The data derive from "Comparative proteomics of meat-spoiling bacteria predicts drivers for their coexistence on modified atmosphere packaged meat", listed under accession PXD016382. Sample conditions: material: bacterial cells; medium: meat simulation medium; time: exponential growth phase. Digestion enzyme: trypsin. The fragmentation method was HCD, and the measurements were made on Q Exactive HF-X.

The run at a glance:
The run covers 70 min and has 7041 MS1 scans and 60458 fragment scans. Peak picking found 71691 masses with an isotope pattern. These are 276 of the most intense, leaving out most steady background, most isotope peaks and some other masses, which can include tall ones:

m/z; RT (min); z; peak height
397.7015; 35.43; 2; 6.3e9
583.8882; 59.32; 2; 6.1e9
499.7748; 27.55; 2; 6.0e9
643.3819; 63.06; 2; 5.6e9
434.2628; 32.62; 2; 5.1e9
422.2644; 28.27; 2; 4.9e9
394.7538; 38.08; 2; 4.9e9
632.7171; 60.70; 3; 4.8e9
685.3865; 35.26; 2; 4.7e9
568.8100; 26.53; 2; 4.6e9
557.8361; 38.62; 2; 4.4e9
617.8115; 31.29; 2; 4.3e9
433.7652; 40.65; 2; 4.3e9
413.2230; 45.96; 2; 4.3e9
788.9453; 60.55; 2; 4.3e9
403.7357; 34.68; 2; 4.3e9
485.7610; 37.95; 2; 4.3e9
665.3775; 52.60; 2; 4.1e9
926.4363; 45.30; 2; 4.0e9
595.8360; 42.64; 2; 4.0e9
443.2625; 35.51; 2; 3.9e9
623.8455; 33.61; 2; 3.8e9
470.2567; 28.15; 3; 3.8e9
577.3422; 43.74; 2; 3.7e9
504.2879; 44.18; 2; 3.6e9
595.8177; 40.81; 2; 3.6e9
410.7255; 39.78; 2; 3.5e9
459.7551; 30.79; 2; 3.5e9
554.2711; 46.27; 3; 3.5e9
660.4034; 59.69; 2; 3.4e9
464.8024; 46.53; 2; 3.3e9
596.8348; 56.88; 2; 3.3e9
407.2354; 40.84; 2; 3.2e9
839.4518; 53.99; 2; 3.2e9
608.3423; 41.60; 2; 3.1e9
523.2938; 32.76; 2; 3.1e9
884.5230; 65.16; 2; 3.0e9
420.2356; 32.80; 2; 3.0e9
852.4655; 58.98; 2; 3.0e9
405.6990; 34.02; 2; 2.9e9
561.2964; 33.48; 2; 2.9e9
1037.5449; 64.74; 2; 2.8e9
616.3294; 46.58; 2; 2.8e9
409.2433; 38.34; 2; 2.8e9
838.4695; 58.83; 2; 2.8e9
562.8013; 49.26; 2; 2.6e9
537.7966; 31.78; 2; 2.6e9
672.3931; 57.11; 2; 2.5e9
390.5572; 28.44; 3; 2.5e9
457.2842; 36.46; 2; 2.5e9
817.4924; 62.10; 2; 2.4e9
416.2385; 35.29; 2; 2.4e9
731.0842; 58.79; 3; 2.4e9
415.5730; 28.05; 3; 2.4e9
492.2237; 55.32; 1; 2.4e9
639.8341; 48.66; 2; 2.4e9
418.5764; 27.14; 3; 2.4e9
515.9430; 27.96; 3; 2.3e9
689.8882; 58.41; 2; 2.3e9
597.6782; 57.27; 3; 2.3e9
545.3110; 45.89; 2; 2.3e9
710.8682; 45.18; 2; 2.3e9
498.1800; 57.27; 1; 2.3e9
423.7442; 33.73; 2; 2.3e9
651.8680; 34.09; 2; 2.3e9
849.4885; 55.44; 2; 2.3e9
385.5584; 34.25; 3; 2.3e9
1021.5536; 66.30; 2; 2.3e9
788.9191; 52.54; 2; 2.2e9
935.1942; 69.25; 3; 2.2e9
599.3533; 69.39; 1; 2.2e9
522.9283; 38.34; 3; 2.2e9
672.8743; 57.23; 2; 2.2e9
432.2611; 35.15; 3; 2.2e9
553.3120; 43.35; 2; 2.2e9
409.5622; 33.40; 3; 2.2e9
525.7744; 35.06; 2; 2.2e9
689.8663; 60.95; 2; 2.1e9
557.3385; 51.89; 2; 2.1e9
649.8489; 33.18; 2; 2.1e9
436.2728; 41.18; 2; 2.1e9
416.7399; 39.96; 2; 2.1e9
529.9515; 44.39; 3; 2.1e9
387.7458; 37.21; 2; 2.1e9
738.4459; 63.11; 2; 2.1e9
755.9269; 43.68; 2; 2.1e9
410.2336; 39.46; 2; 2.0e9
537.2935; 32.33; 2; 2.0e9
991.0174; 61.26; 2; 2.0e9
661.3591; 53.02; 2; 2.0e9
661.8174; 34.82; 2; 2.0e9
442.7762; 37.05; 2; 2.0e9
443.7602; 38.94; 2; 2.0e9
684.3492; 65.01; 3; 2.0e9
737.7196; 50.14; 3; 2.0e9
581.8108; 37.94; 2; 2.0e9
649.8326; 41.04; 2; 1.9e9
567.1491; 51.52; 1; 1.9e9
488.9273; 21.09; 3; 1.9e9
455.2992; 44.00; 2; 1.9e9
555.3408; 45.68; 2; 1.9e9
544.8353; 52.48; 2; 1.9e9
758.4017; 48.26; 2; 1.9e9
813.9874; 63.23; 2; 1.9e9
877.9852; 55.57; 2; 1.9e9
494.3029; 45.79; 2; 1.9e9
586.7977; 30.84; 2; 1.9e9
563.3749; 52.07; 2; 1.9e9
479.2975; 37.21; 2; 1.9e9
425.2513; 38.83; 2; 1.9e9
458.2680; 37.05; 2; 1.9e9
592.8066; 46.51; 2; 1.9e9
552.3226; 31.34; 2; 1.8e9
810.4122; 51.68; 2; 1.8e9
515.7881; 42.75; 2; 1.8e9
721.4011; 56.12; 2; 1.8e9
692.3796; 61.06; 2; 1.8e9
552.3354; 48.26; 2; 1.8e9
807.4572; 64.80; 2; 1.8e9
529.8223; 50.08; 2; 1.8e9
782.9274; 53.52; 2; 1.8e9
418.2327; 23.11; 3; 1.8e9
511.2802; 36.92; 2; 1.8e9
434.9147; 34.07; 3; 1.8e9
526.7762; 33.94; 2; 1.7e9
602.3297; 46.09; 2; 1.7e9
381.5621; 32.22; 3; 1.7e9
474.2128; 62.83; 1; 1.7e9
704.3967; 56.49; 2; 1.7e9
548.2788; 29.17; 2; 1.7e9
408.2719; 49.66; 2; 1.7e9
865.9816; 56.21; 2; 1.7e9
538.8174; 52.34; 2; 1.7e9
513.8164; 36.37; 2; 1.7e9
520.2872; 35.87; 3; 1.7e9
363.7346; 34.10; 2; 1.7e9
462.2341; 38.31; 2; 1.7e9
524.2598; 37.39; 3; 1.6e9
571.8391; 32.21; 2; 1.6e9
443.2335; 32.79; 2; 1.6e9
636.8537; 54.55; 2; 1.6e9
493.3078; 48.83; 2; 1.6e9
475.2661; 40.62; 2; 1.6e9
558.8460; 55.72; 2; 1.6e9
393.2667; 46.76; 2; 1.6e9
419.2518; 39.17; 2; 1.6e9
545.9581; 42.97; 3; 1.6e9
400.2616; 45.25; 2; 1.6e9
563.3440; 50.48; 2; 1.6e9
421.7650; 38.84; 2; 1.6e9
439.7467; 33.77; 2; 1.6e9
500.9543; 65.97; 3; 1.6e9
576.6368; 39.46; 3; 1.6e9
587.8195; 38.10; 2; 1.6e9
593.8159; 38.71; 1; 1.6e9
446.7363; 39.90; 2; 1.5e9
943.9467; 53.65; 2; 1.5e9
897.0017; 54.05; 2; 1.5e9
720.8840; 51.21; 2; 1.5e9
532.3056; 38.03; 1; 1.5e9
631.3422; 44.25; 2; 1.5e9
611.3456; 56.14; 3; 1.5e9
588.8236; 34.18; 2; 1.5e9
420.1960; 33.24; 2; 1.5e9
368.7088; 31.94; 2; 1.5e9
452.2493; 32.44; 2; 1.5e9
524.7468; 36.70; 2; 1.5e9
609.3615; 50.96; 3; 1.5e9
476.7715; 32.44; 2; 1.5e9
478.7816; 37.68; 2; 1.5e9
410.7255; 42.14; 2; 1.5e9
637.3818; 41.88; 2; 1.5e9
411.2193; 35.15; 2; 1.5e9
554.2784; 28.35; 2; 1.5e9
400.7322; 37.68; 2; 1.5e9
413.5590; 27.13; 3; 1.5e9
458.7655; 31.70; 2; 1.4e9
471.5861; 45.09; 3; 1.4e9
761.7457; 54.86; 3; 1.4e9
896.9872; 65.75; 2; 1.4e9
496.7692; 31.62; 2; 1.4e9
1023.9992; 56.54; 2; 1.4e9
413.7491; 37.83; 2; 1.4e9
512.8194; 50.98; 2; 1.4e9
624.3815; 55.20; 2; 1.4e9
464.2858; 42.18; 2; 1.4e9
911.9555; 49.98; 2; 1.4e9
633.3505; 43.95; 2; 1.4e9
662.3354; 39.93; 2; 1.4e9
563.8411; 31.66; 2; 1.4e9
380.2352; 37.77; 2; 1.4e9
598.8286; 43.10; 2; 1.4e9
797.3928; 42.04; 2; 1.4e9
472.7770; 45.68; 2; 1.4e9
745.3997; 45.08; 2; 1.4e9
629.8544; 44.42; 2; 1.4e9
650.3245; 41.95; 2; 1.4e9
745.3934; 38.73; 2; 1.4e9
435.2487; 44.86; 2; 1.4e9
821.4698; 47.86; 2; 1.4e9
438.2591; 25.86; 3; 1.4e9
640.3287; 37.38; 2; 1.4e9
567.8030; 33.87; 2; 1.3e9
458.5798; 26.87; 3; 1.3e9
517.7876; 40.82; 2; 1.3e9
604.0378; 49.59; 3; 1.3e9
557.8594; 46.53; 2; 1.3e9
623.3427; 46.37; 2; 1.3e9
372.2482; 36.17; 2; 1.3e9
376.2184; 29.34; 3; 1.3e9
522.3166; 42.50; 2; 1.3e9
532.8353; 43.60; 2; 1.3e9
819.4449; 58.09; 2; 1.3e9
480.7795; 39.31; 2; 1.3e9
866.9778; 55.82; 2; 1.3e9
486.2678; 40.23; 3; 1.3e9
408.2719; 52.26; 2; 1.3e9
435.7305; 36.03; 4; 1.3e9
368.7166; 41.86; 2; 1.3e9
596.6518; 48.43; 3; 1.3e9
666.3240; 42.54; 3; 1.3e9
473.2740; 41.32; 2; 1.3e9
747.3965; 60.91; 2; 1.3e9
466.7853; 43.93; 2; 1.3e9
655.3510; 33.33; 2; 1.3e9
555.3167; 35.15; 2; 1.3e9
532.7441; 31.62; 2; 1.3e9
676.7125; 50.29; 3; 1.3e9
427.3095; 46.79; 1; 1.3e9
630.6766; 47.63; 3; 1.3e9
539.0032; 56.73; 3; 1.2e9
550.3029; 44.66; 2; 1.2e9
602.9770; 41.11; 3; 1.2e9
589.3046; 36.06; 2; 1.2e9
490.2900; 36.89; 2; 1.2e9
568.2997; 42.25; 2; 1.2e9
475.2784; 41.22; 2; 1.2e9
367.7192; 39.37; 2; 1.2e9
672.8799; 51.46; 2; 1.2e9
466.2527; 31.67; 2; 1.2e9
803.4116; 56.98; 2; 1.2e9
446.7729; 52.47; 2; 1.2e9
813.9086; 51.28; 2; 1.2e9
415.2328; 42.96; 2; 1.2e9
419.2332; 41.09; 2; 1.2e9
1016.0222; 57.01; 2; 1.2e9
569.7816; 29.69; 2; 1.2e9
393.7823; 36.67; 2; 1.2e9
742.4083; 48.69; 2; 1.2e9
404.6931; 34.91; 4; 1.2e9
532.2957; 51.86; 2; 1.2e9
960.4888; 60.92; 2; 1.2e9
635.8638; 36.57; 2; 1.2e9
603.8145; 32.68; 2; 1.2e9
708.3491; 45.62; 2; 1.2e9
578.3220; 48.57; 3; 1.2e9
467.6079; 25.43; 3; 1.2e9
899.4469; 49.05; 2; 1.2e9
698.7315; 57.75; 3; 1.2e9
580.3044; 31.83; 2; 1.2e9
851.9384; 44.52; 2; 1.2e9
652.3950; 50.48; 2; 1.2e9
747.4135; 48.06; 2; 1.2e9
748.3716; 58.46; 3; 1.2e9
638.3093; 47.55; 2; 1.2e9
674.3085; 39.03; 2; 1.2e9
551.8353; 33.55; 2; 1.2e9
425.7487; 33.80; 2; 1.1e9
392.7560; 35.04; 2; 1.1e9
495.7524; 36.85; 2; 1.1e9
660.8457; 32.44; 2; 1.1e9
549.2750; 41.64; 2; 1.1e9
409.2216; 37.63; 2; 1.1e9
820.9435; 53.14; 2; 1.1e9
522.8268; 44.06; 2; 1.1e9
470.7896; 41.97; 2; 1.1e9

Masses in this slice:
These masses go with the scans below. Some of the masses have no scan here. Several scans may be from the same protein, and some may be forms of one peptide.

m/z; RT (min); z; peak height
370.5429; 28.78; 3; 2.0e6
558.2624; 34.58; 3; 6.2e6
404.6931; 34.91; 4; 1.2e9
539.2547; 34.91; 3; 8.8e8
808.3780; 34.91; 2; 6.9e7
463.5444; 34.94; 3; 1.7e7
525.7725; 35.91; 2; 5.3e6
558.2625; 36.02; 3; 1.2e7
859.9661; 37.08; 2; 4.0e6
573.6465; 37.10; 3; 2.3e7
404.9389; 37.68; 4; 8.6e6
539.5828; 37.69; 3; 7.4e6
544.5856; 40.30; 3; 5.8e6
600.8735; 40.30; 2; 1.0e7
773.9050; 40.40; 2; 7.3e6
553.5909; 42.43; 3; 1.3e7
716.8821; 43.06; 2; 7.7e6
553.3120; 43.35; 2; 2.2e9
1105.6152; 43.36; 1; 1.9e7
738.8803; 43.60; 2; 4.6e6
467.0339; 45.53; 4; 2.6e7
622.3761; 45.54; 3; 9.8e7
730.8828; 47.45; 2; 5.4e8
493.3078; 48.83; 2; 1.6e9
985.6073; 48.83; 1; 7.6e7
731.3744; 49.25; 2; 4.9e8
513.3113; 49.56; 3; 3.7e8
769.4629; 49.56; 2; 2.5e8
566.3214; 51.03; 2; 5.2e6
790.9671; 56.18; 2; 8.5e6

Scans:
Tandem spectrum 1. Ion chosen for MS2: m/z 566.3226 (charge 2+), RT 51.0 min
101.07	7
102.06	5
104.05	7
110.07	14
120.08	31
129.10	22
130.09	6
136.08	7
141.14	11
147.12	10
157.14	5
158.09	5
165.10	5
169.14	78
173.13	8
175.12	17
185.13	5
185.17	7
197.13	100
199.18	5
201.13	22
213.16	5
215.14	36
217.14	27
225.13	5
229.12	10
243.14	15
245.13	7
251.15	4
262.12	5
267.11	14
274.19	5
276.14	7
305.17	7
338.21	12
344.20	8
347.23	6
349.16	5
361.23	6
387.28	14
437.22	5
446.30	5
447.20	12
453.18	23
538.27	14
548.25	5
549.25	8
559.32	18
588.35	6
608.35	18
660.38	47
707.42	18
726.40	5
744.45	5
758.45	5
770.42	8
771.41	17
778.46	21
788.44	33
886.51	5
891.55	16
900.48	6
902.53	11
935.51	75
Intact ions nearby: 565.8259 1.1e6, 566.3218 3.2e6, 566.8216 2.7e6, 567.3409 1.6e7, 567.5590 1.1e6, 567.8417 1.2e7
What it could be:
- [Delta:H(2)C(2)]-VAFQTGDIVR (prob. 85%)
Ion assignments: 101.07 imm Q | 120.08 imm F | 158.09 y1-NH3 | 169.14 a2 | 175.12 y1 | 185.17 int(IV-CO) | 197.13 b2 | 201.13 int(DI-CO) | 213.16 int(IV) | 229.12 int(DI) | 274.19 y2 | 276.14 int(FQ) | 344.20 b3 | 387.28 y3 | 660.38 y6 | 770.42 y7-H2O | 771.41 y7-NH3 | 788.44 y7 | 935.51 y8

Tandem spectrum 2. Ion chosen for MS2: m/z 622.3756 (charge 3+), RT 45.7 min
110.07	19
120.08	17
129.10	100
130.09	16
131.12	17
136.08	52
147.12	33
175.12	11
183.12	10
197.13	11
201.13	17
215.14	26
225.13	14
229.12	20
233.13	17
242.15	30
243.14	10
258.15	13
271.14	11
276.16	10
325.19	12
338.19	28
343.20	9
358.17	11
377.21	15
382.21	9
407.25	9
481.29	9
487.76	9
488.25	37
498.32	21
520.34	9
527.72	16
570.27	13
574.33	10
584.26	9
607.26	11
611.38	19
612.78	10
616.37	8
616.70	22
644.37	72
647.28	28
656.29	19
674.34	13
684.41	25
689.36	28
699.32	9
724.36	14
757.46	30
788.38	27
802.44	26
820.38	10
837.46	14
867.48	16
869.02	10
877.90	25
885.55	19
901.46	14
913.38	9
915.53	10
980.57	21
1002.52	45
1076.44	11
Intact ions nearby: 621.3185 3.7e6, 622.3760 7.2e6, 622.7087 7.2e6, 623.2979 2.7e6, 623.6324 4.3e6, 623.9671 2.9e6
What it could be:
- KGVNVPNASIKLPGITEK (prob. 90%)
Ion assignments: 129.10 y1-H2O | 130.09 y1-NH3 | 147.12 y1 | 258.15 y2-H2O | 271.14 int(GVN) | 276.16 y2 | 377.21 y3 | 382.21 b4-NH3 | 481.29 b5-NH3 | 611.38 b12 2+ | 616.37 p-H2O 3+ | 616.70 p-NH3 3+ | 644.37 y6 | 684.41 y13 2+ | 757.46 y7 | 867.48 b9 | 869.02 y17 2+ | 885.55 y8 | 980.57 b10

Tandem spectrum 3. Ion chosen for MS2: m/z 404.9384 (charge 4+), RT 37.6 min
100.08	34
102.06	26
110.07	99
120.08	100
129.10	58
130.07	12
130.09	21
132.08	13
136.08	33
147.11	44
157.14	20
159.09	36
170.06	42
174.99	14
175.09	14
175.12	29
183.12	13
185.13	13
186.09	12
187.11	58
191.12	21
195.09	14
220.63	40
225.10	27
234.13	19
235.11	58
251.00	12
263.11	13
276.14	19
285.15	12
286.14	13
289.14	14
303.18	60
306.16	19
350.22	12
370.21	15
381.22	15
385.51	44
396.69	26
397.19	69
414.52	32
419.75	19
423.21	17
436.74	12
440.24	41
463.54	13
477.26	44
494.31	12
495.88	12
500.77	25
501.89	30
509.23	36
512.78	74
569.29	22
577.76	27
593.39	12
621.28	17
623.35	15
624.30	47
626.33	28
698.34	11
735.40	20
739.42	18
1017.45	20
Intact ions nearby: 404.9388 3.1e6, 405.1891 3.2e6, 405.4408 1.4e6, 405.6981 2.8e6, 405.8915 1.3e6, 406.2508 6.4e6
What it could be:
- LN[Deamidated]FSHGDFEEHGAR (prob. 98%)
Ion assignments: 102.06 imm E | 110.07 imm H | 120.08 imm F | 175.12 y1 | 220.63 y4 2+ | 276.14 y5-H2O 2+ | 285.15 y5 2+ | 303.18 y3 | 385.51 y10 3+ | 414.52 y11 3+ | 423.21 y7 2+ | 440.24 y4 | 463.54 y12 3+ | 501.89 y13 3+ | 509.23 y9 2+ | 569.29 y5 | 577.76 y10 2+ | 621.28 y11 2+ | 698.34 y6 | 1017.45 y9

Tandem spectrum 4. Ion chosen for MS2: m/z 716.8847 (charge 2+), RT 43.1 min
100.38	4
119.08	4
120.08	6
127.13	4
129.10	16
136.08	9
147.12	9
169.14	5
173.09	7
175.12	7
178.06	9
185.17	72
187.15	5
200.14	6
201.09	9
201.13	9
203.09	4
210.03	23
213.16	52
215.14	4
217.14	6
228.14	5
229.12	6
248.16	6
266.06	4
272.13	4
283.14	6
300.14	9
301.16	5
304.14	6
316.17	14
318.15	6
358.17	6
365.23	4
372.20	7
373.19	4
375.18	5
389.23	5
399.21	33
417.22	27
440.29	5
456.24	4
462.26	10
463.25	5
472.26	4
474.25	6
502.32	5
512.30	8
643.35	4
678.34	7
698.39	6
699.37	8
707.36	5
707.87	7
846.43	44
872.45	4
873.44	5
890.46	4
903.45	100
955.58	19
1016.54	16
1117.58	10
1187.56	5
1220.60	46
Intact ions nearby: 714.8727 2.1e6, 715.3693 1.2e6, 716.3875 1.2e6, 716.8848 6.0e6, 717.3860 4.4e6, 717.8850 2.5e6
What it could be:
- IVCTIGPASESVEK (prob. 99%)
Ion assignments: 129.10 y1-H2O | 147.12 y1 | 185.17 a2 | 187.15 int(TI-CO) | 201.13 int(VE-CO) | 203.09 int(VC) | 213.16 b2 | 215.14 int(TI) | 229.12 int(VE) | 300.14 int(CTI-H2O) | 304.14 int(VCT) | 316.17 b3 | 318.15 int(CTI) | 375.18 int(CTIG) | 389.23 a4 | 399.21 b4-H2O | 417.22 b4 | 462.26 y4 | 512.30 b5-H2O | 678.34 y6 | 846.43 y8 | 903.45 y9 | 1016.54 y10 | 1117.58 y11 | 1220.60 y12

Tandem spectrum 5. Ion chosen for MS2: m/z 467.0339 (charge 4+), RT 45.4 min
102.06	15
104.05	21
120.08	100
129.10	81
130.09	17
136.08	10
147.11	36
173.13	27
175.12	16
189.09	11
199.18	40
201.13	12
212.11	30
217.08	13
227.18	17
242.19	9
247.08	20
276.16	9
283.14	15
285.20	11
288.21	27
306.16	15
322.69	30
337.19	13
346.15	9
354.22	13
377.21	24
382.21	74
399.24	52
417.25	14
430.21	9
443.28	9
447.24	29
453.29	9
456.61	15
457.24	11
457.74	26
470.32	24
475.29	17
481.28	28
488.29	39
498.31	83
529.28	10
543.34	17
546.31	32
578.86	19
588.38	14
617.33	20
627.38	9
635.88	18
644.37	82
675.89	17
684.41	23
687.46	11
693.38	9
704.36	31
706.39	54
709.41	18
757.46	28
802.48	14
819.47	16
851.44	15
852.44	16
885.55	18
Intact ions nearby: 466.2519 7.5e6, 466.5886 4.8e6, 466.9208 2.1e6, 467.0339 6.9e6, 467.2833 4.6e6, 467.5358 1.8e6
Same neutral mass as scan 2, in a different charge state and at about the same time. Recurring here: scan 2's y1, y2, y3, y6, y7, y8 and y13 2+.
What it could be:
- KGVNVPNASIKLPGITEK (prob. 99%)
Ion assignments: 102.06 imm E | 129.10 y1-H2O | 130.09 y1-NH3 | 147.11 y1 | 173.13 int(SI-CO) | 201.13 int(SI) | 212.11 int(PN) | 242.19 int(IK) | 276.16 y2 | 283.14 int(PNA) | 285.20 b3 | 322.69 y6 2+ | 377.21 y3 | 382.21 b4-NH3 | 399.24 b4 | 443.28 y8 2+ | 456.61 y13 3+ | 470.32 a5 | 481.28 b5-NH3 | 498.31 b5 | 543.34 y10 2+ | 578.86 y11 2+ | 635.88 y12 2+ | 644.37 y6 | 675.89 y13-NH3 2+ | 684.41 y13 2+ | 709.41 b7 | 757.46 y7 | 885.55 y8
Probably mixed in: KGNFVFSEAELR (3+), giving 175.12 y1 | 288.21 y2 | 417.25 y3 | 447.24 b4 | 488.29 y4 | 546.31 b5 | 617.33 y5 | 693.38 b6 | 704.36 y6 | 851.44 y7

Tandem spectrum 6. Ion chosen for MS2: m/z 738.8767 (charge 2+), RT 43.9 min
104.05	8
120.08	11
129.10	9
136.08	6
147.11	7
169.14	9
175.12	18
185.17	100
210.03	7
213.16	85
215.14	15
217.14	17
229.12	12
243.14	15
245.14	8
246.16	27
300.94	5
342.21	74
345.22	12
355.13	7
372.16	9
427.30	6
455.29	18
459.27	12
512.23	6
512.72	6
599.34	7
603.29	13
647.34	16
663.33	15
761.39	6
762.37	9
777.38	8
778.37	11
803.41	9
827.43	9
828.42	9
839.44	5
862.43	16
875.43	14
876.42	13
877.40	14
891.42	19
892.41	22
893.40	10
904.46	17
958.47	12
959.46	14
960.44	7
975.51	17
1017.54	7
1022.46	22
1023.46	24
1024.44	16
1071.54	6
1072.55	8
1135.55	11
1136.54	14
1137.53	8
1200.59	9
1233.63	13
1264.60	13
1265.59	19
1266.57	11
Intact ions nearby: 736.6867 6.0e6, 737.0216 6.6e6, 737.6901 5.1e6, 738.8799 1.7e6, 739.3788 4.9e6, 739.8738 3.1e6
What it could be:
- LVELMNNGM[Oxidation]NVAR (prob. 65%)
- LVELM[Oxidation]NNGMNVAR (prob. 35%)
These differ only in where the modification sits.
Ion assignments for the first candidate: 104.05 imm M | 175.12 y1 | 185.17 a2 | 213.16 b2 | 215.14 int(EL-CO) | 217.14 int(LM-CO) | 229.12 int(VE) | 243.14 int(EL) | 245.14 int(LM) | 246.16 y2 | 342.21 b3 | 427.30 a4 | 455.29 b4 | 459.27 y4 | 599.34 y6-CH4SO | 663.33 y6 | 777.38 y7 | 827.43 y8-CH4SO | 891.42 y8 | 958.47 y9-CH4SO | 1022.46 y9 | 1135.55 y10 | 1136.54 y10 13C | 1200.59 y11-CH4SO | 1264.60 y11 | 1265.59 y11 13C

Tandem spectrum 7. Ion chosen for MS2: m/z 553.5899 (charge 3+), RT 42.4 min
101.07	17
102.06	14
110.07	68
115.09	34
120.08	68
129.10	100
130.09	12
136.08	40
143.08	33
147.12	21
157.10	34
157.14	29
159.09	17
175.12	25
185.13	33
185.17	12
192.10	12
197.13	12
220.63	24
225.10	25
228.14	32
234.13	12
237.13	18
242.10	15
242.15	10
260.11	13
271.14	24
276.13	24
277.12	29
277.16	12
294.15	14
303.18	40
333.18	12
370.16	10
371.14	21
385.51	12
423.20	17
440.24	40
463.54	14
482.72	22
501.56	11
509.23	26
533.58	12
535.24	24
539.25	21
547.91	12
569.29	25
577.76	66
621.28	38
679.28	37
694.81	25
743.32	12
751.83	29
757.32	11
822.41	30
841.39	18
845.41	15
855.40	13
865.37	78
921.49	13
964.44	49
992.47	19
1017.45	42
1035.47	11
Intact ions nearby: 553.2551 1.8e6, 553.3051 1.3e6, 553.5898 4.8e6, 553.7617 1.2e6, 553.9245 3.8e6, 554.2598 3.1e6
Compared with scan 3, the neutral mass is about 42.02 Da heavier. Recurring here: scan 3's y4 2+, y5, y7 2+, y9, y9 2+, y10 2+, y11 2+ and y12 3+.
What it could be:
- [Carbamyl]-LNFSHGDFEEHGAR (prob. 90%)
Ion assignments: 102.06 imm E | 110.07 imm H | 120.08 imm F | 129.10 a1 | 157.10 b1 | 175.12 y1 | 220.63 y4 2+ | 225.10 int(SH) | 271.14 b2 | 277.12 int(FE) | 303.18 y3 | 423.20 y7 2+ | 440.24 y4 | 463.54 y12 3+ | 501.56 y13 3+ | 509.23 y9 2+ | 547.91 p-NH3 3+ | 569.29 y5 | 577.76 y10 2+ | 621.28 y11 2+ | 694.81 y12 2+ | 743.32 y13-NH3 2+ | 751.83 y13 2+ | 845.41 y7 | 1017.45 y9

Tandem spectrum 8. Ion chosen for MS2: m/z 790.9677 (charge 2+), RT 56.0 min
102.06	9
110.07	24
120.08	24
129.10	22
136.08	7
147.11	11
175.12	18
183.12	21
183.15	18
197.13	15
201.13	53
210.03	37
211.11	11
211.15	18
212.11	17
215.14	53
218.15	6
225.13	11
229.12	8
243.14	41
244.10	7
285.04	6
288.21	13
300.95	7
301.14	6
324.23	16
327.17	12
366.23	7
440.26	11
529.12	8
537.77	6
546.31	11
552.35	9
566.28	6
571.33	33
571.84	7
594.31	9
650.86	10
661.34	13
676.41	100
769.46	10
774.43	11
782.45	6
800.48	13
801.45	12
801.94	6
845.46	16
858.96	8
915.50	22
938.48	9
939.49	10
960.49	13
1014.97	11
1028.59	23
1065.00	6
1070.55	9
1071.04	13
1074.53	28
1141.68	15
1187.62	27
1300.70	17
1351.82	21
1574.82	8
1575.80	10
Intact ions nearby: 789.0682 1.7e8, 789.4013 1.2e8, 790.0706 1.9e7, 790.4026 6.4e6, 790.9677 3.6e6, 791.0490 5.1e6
What it could be:
- [Carbamyl]-SVPILLDTKGPEIR (prob. 85%)
Ion assignments: 102.06 imm E | 175.12 y1 | 212.11 b2-H2O | 288.21 y2 | 324.23 int(PIL) | 327.17 b3 | 440.26 b4 | 552.35 int(PILLD) | 571.33 y5 | 676.41 y12 2+ | 782.45 p-NH3 2+ | 800.48 y7 | 915.50 y8 | 1028.59 y9 | 1141.68 y10 | 1351.82 y12

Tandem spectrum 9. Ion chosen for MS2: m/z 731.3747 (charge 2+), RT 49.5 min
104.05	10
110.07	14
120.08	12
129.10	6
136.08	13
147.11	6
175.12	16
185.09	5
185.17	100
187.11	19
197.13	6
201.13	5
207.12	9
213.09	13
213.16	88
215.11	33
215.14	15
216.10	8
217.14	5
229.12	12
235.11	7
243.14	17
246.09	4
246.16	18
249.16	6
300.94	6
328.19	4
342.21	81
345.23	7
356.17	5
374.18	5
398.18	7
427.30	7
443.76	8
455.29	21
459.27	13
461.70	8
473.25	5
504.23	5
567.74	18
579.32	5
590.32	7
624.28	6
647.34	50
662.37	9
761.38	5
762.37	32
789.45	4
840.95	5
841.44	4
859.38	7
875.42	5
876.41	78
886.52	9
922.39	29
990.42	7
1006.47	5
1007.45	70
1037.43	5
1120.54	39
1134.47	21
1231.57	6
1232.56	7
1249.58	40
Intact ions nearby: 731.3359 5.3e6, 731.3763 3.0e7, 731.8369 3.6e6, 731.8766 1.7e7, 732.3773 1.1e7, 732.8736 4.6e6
What it could be:
- LVELMNN[Deamidated]GMNVAR (prob. 98%)
Ion assignments: 104.05 imm M | 175.12 y1 | 185.17 a2 | 201.13 int(VE-CO) | 213.16 b2 | 215.14 int(EL-CO) | 229.12 int(VE) | 243.14 int(EL) | 246.09 int(MN) | 246.16 y2 | 342.21 b3 | 345.23 y3 | 356.17 int(ELM-H2O) | 374.18 int(ELM) | 427.30 a4 | 455.29 b4 | 459.27 y4 | 473.25 int(VELM) | 504.23 y9 2+ | 590.32 y5 | 647.34 y6 | 762.37 y7 | 876.41 y8 | 990.42 y9-NH3 | 1007.45 y9 | 1120.54 y10 | 1231.57 y11-H2O | 1232.56 y11-NH3 | 1249.58 y11

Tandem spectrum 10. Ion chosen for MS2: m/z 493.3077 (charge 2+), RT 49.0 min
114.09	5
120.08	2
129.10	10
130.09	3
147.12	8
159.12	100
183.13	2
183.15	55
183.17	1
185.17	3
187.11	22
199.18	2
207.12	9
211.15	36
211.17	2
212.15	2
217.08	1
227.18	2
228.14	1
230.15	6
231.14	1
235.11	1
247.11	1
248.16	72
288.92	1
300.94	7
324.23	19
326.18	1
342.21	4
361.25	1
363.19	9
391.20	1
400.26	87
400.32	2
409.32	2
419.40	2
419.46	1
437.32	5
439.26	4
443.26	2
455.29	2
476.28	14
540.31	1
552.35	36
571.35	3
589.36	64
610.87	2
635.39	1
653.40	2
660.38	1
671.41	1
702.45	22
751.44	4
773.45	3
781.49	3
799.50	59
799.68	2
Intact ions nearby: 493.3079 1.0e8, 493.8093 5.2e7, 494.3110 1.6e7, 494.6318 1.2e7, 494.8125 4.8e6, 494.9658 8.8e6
What it could be:
- SVPILLDTK (prob. 99%)
Ion assignments: 129.10 y1-H2O | 130.09 y1-NH3 | 147.12 y1 | 159.12 a2 | 183.15 int(PI-CO) | 187.11 b2 | 199.18 int(IL-CO) | 211.15 int(PI) | 217.08 int(DT) | 227.18 int(IL) | 230.15 y2-H2O | 231.14 y2-NH3 | 248.16 y2 | 324.23 int(PIL) | 342.21 int(LLD) | 363.19 y3 | 400.26 y7 2+ | 437.32 int(PILL) | 443.26 int(LLDT) | 455.29 int(ILLD) | 476.28 y4 | 552.35 int(PILLD) | 571.35 y5-H2O | 589.36 y5 | 653.40 int(PILLDT) | 702.45 y6 | 781.49 y7-H2O | 799.50 y7

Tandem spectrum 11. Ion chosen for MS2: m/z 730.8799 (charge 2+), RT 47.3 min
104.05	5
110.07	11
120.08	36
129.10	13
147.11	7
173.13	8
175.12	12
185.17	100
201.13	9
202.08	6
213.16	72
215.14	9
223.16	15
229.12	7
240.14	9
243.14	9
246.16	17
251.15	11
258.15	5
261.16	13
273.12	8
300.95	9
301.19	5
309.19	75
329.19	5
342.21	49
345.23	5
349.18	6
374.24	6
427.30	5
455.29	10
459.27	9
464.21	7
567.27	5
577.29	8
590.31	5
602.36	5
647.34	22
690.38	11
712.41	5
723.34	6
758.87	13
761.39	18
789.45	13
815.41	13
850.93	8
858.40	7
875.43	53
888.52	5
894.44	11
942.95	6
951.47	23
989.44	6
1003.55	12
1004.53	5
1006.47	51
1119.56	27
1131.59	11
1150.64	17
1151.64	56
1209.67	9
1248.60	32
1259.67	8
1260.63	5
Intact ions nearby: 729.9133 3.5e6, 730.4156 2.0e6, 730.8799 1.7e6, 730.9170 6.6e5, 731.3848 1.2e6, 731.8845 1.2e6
Against scan 9, this peptide measures about 0.99 Da lighter. The peaks in common include scan 9's b3, b4, y1, y2, y3, y4, y5 and y6. Moved by the same mass: that scan's y7 to 761.39, y8 to 875.43, y9 to 1006.47, y10 to 1119.56, y11 to 1248.60.
What it could be:
- LVELMNNGMNVAR (prob. 99%)
Ion assignments: 104.05 imm M | 175.12 y1 | 185.17 a2 | 201.13 int(VE-CO) | 213.16 b2 | 215.14 int(EL-CO) | 229.12 int(VE) | 243.14 int(EL) | 246.16 y2 | 342.21 b3 | 345.23 y3 | 427.30 a4 | 455.29 b4 | 459.27 y4 | 590.31 y5 | 647.34 y6 | 761.39 y7 | 858.40 y8-NH3 | 875.43 y8 | 989.44 y9-NH3 | 1006.47 y9 | 1119.56 y10 | 1248.60 y11

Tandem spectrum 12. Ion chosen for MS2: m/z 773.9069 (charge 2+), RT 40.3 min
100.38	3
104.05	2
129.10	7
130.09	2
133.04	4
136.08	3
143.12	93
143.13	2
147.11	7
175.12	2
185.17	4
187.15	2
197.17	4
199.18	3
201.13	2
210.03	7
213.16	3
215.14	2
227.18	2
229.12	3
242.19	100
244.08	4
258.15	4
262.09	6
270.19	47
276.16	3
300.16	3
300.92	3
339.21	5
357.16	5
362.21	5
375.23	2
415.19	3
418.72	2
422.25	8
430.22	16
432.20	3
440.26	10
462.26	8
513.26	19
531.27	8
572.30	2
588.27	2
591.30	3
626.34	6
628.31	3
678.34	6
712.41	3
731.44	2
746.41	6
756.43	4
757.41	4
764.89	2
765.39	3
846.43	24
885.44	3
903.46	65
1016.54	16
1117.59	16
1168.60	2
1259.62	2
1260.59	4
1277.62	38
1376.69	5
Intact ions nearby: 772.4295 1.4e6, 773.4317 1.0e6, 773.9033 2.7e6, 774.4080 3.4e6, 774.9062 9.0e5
Against scan 4, the neutral mass is about 114.04 Da heavier. Recurring here: that scan's y1, y4, y6, y8, y9, y10 and y11. Moved by the same mass: scan 4's b3 to 430.22, b4 to 531.27.
What it could be:
- [Carbamidomethyl]-IVC[Carbamidomethyl]TIGPASESVEK (prob. 80%)
Ion assignments: 129.10 y1-H2O | 130.09 y1-NH3 | 133.04 imm C(cam) | 143.12 a1 | 147.11 y1 | 187.15 int(TI-CO) | 201.13 int(VE-CO) | 215.14 int(TI) | 229.12 int(VE) | 242.19 a2 | 244.08 int(C[Carbamidomethyl]T-H2O) | 258.15 y2-H2O | 262.09 int(C[Carbamidomethyl]T) | 270.19 b2 | 276.16 y2 | 339.21 int(IGPA) | 375.23 y3 | 430.22 b3 | 432.20 int(C[Carbamidomethyl]TIG) | 462.26 y4 | 513.26 b4-H2O | 531.27 b4 | 591.30 y5 | 626.34 b5-H2O | 678.34 y6 | 765.39 p-NH3 2+ | 846.43 y8 | 885.44 y9-H2O | 903.46 y9 | 1016.54 y10 | 1117.59 y11 | 1259.62 y12-H2O | 1260.59 y12-NH3 | 1277.62 y12 | 1376.69 y13

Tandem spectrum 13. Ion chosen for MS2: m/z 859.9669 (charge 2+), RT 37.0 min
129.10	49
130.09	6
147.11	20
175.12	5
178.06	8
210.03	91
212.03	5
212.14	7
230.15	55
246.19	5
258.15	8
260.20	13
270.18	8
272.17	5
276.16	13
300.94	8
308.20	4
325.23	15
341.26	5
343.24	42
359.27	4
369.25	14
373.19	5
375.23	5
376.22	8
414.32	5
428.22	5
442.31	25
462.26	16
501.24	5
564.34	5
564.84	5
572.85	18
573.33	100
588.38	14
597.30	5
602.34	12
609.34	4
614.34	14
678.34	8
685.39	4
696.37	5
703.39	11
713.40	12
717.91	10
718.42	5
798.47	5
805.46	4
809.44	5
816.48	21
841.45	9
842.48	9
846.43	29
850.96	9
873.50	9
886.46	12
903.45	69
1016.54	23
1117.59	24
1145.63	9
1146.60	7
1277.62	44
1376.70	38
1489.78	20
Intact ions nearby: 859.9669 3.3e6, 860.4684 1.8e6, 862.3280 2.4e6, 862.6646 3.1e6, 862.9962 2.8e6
Against scan 4, the neutral mass is about 286.16 Da heavier. Recurring here: that scan's y1, y4, y6, y8, y9, y10 and y11. Moved by the same mass: scan 4's b3 to 602.34 (b5 here), b4 to 703.39 (b6 here).
What it could be:
- TKIVC[Carbamidomethyl]TIGPASESVEK (prob. 99%)
Ion assignments: 129.10 y1-H2O | 130.09 y1-NH3 | 147.11 y1 | 212.14 b2-H2O | 230.15 b2 | 258.15 y2-H2O | 276.16 y2 | 325.23 b3-H2O | 341.26 int(KIV) | 343.24 b3 | 373.19 int(IVC[Carbamidomethyl]) | 375.23 y3 | 414.32 a4 | 442.31 b4 | 462.26 y4 | 602.34 b5 | 678.34 y6 | 703.39 b6 | 798.47 b7-H2O | 809.44 y15 2+ | 816.48 b7 | 846.43 y8 | 850.96 p-H2O 2+ | 873.50 b8 | 903.45 y9 | 1016.54 y10 | 1117.59 y11 | 1277.62 y12 | 1376.70 y13 | 1489.78 y14

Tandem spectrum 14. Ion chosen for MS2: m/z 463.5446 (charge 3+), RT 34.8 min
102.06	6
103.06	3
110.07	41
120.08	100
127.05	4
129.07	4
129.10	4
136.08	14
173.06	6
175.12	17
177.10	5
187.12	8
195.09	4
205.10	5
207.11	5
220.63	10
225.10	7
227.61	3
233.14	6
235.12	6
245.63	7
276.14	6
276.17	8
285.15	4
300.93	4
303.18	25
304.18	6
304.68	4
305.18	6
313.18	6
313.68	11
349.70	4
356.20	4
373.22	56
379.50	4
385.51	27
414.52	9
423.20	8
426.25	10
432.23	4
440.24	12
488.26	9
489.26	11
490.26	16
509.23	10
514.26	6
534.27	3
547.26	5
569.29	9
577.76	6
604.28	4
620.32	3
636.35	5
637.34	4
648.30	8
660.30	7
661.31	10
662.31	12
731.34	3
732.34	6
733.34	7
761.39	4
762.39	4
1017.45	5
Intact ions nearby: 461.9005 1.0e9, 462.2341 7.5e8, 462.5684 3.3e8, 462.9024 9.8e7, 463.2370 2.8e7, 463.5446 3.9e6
Relative to scan 3, this peptide measures about 228.11 Da lighter. Shared peaks include that scan's y5, y5 2+, y7 2+, y9, y9 2+, y10 2+, y10 3+ and y11 3+.
What it could be:
- FSHGDFEEHGAR (prob. 99%)
Ion assignments: 102.06 imm E | 110.07 imm H | 120.08 imm F | 129.07 int(GA) | 173.06 int(GD) | 175.12 y1 | 195.09 int(HG) | 207.11 a2 | 220.63 y4 2+ | 225.10 int(SH) | 276.14 y5-H2O 2+ | 285.15 y5 2+ | 303.18 y3 | 385.51 y10 3+ | 414.52 y11 3+ | 423.20 y7 2+ | 440.24 y4 | 509.23 y9 2+ | 569.29 y5 | 577.76 y10 2+ | 1017.45 y9

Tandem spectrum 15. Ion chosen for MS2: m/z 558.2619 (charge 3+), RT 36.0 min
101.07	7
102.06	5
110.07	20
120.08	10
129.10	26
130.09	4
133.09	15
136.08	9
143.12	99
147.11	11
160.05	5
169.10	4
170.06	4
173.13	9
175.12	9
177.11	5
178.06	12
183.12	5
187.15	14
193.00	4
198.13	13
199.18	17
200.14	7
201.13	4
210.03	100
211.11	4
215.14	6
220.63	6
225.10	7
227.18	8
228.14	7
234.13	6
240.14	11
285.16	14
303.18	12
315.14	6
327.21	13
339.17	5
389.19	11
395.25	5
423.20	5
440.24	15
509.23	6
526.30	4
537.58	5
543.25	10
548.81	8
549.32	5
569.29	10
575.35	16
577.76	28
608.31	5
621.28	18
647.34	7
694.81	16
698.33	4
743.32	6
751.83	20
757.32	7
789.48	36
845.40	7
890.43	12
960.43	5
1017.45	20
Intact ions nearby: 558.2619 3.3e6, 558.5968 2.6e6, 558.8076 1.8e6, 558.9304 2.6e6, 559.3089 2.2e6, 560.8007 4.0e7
Relative to scan 7, this peptide measures about 14.02 Da heavier. Shared peaks include scan 7's y7, y7 2+, y9, y9 2+, y10 2+, y11 2+, y12 2+ and y13 2+. Shifted by that mass: scan 7's b2 to 285.16.
What it could be:
- [Carbamidomethyl]-LNFSHGDFEEHGAR (prob. 85%)
Ion assignments: 102.06 imm E | 110.07 imm H | 120.08 imm F | 143.12 a1 | 175.12 y1 | 220.63 y4 2+ | 225.10 int(SH) | 285.16 b2 | 303.18 y3 | 423.20 y7 2+ | 440.24 y4 | 509.23 y9 2+ | 569.29 y5 | 577.76 y10 2+ | 621.28 y11 2+ | 694.81 y12 2+ | 698.33 y6 | 743.32 y13-NH3 2+ | 751.83 y13 2+ | 845.40 y7 | 960.43 y8 | 1017.45 y9

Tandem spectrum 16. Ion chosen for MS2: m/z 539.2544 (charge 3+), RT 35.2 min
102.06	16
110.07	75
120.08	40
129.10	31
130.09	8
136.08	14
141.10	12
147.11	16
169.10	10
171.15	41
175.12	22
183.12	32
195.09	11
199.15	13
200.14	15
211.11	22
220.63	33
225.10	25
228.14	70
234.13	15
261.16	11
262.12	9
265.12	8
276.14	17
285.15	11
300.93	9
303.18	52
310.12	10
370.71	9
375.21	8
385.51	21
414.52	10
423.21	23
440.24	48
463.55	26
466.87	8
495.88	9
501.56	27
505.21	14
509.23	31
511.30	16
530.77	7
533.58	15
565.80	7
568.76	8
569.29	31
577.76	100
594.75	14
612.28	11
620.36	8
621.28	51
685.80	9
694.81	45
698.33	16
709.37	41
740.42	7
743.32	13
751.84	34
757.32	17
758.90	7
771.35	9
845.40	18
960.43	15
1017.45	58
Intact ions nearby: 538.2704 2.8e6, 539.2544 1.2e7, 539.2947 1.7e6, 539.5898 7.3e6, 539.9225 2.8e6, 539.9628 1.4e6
Compared with scan 15, the neutral mass is about 57.02 Da lighter. Shared peaks include that scan's y7 2+, y8, y9, y9 2+, y10 2+, y11 2+, y12 2+ and y13 2+. Moved by the same mass: that scan's b2 to 228.14.
What it could be:
- LNFSHGDFEEHGAR (prob. 99%)
Ion assignments: 102.06 imm E | 110.07 imm H | 120.08 imm F | 175.12 y1 | 195.09 int(HG) | 200.14 a2 | 211.11 b2-NH3 | 220.63 y4 2+ | 225.10 int(SH) | 228.14 b2 | 234.13 int(NF-CO) | 262.12 int(NF) | 276.14 y5-H2O 2+ | 285.15 y5 2+ | 303.18 y3 | 310.12 int(HGD) | 375.21 b3 | 414.52 y11 3+ | 423.21 y7 2+ | 440.24 y4 | 463.55 y12 3+ | 501.56 y13 3+ | 509.23 y9 2+ | 533.58 p-NH3 3+ | 568.76 y10-H2O 2+ | 569.29 y5 | 577.76 y10 2+ | 621.28 y11 2+ | 685.80 b12 2+ | 694.81 y12 2+ | 698.33 y6 | 743.32 y13-NH3 2+ | 751.84 y13 2+ | 771.35 b7 | 845.40 y7 | 960.43 y8 | 1017.45 y9

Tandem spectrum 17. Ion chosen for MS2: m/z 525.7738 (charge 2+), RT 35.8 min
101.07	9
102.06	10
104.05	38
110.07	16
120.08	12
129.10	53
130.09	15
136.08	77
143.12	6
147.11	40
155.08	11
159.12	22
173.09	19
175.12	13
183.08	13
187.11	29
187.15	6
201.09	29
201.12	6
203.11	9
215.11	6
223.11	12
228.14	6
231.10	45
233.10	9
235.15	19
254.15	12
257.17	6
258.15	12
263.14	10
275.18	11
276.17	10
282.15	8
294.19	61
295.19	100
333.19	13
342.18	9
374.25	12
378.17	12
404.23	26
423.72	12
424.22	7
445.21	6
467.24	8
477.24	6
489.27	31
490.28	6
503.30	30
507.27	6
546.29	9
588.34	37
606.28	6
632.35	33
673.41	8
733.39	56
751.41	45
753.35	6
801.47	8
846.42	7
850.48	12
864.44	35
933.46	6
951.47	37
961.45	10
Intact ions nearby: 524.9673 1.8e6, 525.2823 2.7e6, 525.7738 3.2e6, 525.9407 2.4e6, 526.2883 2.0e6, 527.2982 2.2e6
What it could be:
- VSMTEVAGTR (prob. 99%)
Ion assignments: 102.06 imm E | 104.05 imm M | 159.12 a2 | 175.12 y1 | 187.11 b2 | 228.14 int(VAG) | 333.19 y3 | 404.23 y4 | 423.72 y8-H2O 2+ | 467.24 y9-H2O 2+ | 503.30 y5 | 632.35 y6 | 733.39 y7 | 846.42 y8-H2O | 864.44 y8 | 933.46 y9-H2O | 951.47 y9
Probably mixed in: EAVYVDVQK (2+), giving 147.11 y1 | 201.09 b2 | 275.18 y2 | 374.25 y3 | 489.27 y4 | 588.34 y5 | 751.41 y6 | 850.48 y7

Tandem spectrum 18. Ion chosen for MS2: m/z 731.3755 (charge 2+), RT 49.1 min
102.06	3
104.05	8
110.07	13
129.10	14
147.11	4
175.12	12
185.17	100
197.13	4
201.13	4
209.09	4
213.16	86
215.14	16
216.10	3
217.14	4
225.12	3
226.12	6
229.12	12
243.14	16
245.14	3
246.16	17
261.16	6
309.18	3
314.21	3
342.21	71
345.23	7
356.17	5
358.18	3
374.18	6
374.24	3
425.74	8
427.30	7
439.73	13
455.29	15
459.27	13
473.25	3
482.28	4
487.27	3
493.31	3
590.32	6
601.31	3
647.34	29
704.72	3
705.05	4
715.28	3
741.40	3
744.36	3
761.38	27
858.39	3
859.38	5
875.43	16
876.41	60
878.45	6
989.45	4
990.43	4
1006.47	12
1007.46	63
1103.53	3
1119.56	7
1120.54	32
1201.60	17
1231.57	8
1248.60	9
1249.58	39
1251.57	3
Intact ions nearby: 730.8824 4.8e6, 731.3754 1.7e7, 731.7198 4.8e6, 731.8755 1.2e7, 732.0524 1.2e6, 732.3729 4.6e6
The same precursor as scan 9 and at about the same time. A modification may sit on another residue here, which would move the fragments between the two sites. The peaks in common include that scan's y3, y4, y5, y6, y8, y9, y10 and y11.
What it could be:
- LVELMN[Deamidated]NGMNVAR (prob. 98%)
Ion assignments: 102.06 imm E | 104.05 imm M | 175.12 y1 | 185.17 a2 | 201.13 int(VE-CO) | 213.16 b2 | 215.14 int(EL-CO) | 217.14 int(LM-CO) | 229.12 int(VE) | 243.14 int(EL) | 245.14 int(LM) | 246.16 y2 | 314.21 a3 | 342.21 b3 | 345.23 y3 | 356.17 int(ELM-H2O) | 374.18 int(ELM) | 427.30 a4 | 455.29 b4 | 459.27 y4 | 473.25 int(VELM) | 590.32 y5 | 647.34 y6 | 744.36 y7-NH3 | 761.38 y7 | 876.41 y8 | 990.43 y9-NH3 | 1007.46 y9 | 1120.54 y10 | 1231.57 y11-H2O | 1249.58 y11

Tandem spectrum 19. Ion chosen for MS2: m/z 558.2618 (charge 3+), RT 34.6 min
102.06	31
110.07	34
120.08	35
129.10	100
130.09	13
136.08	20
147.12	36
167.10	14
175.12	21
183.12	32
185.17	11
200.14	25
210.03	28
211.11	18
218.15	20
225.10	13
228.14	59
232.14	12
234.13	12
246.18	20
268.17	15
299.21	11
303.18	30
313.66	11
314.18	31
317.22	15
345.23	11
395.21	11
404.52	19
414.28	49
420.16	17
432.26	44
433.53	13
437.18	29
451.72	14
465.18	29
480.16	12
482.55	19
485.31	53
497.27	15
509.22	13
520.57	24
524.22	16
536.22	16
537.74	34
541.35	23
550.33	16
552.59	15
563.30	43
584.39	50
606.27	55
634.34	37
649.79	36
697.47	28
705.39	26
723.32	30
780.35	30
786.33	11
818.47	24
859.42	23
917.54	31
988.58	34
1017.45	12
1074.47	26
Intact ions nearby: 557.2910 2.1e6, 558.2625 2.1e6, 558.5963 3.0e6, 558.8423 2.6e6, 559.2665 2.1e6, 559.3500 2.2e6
Relative to scan 16, the neutral mass is about 57.02 Da heavier. Recurring here: scan 16's b2, y1 and y3. Moved by the same mass, divided by the ion's charge: that scan's y4 to 497.27, y5 2+ to 313.66, y7 2+ to 451.72, y8 to 1017.45, y9 to 1074.47.
What it could be:
- LNFSHGDFEEH[Carbamidomethyl]GAR (prob. 75%)
Ion assignments: 102.06 imm E | 110.07 imm H | 120.08 imm F | 175.12 y1 | 200.14 a2 | 211.11 b2-NH3 | 228.14 b2 | 303.18 y3 | 313.66 y5 2+ | 433.53 y11 3+ | 451.72 y7 2+ | 482.55 y12 3+ | 497.27 y4 | 520.57 y13 3+ | 537.74 y9 2+ | 552.59 p-NH3 3+ | 606.27 y10 2+ | 649.79 y11 2+ | 723.32 y12 2+ | 780.35 y13 2+ | 1017.45 y8 | 1074.47 y9

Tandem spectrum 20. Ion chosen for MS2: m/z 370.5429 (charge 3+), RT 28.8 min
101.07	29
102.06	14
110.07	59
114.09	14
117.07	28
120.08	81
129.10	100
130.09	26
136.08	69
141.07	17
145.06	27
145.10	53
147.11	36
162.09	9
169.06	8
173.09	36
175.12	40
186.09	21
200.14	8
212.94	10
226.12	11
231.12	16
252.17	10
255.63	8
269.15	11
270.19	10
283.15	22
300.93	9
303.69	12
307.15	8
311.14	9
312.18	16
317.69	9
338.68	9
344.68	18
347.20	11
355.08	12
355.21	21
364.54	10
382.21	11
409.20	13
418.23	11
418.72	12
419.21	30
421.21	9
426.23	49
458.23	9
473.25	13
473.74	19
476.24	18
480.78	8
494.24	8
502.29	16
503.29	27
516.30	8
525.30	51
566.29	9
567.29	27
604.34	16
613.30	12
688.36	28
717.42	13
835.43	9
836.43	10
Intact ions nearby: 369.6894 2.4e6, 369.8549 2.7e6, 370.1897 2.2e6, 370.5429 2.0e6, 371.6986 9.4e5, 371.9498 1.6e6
What it could be:
- [Formyl]-IKNIHEAEK (prob. 45%)
- IK[Formyl]NIHEAEK (prob. 45%)
These differ only in where the modification sits.
Ion assignments for the first candidate: 102.06 imm E | 110.07 imm H | 114.09 a1 | 129.10 y1-H2O | 130.09 y1-NH3 | 147.11 y1 | 252.17 b2-H2O | 270.19 b2 | 307.15 y5 2+ | 317.69 b5 2+ | 347.20 y3 | 364.54 p-H2O 3+ | 382.21 b6 2+ | 458.23 y4-H2O | 473.25 b8-H2O 2+ | 473.74 b8-NH3 2+ | 476.24 y4 | 494.24 int(NIHE) | 613.30 y5

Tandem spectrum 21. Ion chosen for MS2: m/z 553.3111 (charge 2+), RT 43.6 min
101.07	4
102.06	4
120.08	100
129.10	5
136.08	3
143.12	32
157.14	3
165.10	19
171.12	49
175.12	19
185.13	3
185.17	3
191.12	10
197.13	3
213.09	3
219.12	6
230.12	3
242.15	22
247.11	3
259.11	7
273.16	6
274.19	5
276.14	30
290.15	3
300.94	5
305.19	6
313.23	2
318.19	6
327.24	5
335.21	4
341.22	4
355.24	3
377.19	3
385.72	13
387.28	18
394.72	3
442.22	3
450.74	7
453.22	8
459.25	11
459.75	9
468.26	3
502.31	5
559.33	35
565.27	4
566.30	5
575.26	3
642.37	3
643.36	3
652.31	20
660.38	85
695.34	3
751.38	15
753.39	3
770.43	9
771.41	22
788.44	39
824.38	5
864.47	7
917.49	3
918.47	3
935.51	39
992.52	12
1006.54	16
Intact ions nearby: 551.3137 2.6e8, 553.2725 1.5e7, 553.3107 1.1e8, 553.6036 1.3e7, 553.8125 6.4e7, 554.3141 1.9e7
Relative to scan 1, this peptide measures about 26.02 Da lighter. The peaks in common include scan 1's y1, y2, y3, y6, y7 and y8. Moved by the same mass: that scan's b3 to 318.19.
What it could be:
- VAFQTGDIVR (prob. 99%)
Ion assignments: 101.07 imm Q | 120.08 imm F | 143.12 a2 | 171.12 b2 | 175.12 y1 | 191.12 int(AF-CO) | 219.12 int(AF) | 230.12 int(QT) | 274.19 y2 | 276.14 int(FQ) | 318.19 b3 | 385.72 y7-H2O 2+ | 387.28 y3 | 394.72 y7 2+ | 459.25 y8-H2O 2+ | 459.75 y8-NH3 2+ | 468.26 y8 2+ | 502.31 y4 | 559.33 y5 | 642.37 y6-H2O | 643.36 y6-NH3 | 660.38 y6 | 770.43 y7-H2O | 771.41 y7-NH3 | 788.44 y7 | 917.49 y8-H2O | 935.51 y8 | 1006.54 y9

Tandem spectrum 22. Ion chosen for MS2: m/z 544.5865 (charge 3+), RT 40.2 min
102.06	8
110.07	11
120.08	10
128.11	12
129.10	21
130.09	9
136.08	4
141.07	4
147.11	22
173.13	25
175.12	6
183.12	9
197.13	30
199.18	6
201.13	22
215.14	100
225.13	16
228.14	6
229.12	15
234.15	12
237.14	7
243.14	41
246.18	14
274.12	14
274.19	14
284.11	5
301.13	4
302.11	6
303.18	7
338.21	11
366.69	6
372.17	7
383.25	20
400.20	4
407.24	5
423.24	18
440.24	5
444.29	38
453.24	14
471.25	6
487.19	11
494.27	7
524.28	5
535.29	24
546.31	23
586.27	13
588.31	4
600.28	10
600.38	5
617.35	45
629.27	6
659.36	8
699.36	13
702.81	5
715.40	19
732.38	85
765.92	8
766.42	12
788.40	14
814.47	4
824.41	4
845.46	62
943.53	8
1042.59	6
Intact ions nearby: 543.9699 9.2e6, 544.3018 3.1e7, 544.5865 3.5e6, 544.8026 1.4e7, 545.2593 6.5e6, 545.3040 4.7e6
What it could be:
- LNFSH[Oxidation]GDFEEHGAR (prob. 35%)
Ion assignments: 102.06 imm E | 110.07 imm H | 120.08 imm F | 175.12 y1 | 228.14 b2 | 303.18 y3 | 440.24 y4 | 629.27 y11 2+ | 702.81 y12 2+

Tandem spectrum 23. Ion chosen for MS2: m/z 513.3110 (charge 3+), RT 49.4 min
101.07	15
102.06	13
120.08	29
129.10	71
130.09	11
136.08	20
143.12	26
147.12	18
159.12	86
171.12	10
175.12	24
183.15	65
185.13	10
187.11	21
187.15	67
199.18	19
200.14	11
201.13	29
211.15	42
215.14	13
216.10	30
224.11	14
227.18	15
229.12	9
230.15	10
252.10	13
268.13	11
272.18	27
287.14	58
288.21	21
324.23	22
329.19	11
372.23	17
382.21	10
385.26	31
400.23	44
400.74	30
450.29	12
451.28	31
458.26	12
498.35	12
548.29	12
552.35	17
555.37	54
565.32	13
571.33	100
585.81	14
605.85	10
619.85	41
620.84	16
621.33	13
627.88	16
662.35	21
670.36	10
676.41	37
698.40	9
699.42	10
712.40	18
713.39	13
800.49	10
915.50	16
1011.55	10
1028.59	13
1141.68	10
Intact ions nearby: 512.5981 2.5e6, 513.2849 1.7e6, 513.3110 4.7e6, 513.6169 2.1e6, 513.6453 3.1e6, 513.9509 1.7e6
Compared with scan 8, this peptide measures about 43.01 Da lighter. The peaks in common include that scan's y1, y2, y8, y9, y10 and y12 2+.
What it could be:
- SVPILLDTKGPEIR (prob. 99%)
Ion assignments: 102.06 imm E | 159.12 a2 | 175.12 y1 | 187.11 b2 | 288.21 y2 | 324.23 int(PIL) | 400.23 y3-NH3 | 400.74 y7 2+ | 451.28 y12 3+ | 458.26 y8 2+ | 552.35 int(PILLD) | 627.88 y11 2+ | 676.41 y12 2+ | 699.42 y6 | 915.50 y8 | 1028.59 y9 | 1141.68 y10

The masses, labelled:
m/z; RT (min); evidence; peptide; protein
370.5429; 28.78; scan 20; [Formyl]-IKNIHEAEK (site uncertain); pyk
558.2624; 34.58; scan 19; LNFSHGDFEEH[Carbamidomethyl]GAR (uncertain); pyk, if the peptide is right
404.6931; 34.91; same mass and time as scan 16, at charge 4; LNFSHGDFEEHGAR; pyk
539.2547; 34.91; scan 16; LNFSHGDFEEHGAR; pyk
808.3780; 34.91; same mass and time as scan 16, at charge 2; LNFSHGDFEEHGAR; pyk
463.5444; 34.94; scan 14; FSHGDFEEHGAR; pyk
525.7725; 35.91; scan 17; VSMTEVAGTR; pyk
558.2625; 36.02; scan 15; [Carbamidomethyl]-LNFSHGDFEEHGAR; pyk
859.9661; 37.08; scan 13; TKIVC[Carbamidomethyl]TIGPASESVEK; pyk
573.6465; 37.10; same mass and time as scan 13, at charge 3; TKIVC[Carbamidomethyl]TIGPASESVEK; pyk
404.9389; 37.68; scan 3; LN[Deamidated]FSHGDFEEHGAR; pyk
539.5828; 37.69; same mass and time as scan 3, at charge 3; LN[Deamidated]FSHGDFEEHGAR; pyk
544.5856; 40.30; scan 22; LNFSH[Oxidation]GDFEEHGAR (only a guess); pyk, if the peptide is right
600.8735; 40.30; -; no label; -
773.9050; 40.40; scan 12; [Carbamidomethyl]-IVC[Carbamidomethyl]TIGPASESVEK (uncertain); pyk, if the peptide is right
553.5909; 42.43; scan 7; [Carbamyl]-LNFSHGDFEEHGAR; pyk
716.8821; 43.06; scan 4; IVCTIGPASESVEK; pyk
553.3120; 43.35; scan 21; VAFQTGDIVR; pyk
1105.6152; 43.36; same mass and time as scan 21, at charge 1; VAFQTGDIVR; pyk
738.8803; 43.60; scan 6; LVELMNNGM[Oxidation]NVAR (site uncertain); pyk
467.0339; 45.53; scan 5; KGVNVPNASIKLPGITEK; pyk
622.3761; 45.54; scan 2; KGVNVPNASIKLPGITEK; pyk
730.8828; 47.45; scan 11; LVELMNNGMNVAR; pyk
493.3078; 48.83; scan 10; SVPILLDTK; pyk
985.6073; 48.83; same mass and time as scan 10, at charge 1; SVPILLDTK; pyk
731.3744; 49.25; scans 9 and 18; LVELMNN[Deamidated]GMNVAR; pyk
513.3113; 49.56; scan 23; SVPILLDTKGPEIR; pyk
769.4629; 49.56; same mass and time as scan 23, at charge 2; SVPILLDTKGPEIR; pyk
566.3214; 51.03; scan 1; [Delta:H(2)C(2)]-VAFQTGDIVR; pyk
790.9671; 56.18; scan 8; [Carbamyl]-SVPILLDTKGPEIR; pyk

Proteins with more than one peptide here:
- Scans 1, 2, 3, 4, 5, 6, 7, 8, 9, 10, 11, 13, 14, 15, 16, 17, 18, 20, 21 and 23: 11 peptides of Pyruvate kinase (pyk, A0A1D2LXA8). These scans cover residues 4-55, 60-73, 83-102 and 157-174 of its 474 residues. Scans 12, 19 and 22 may belong here too.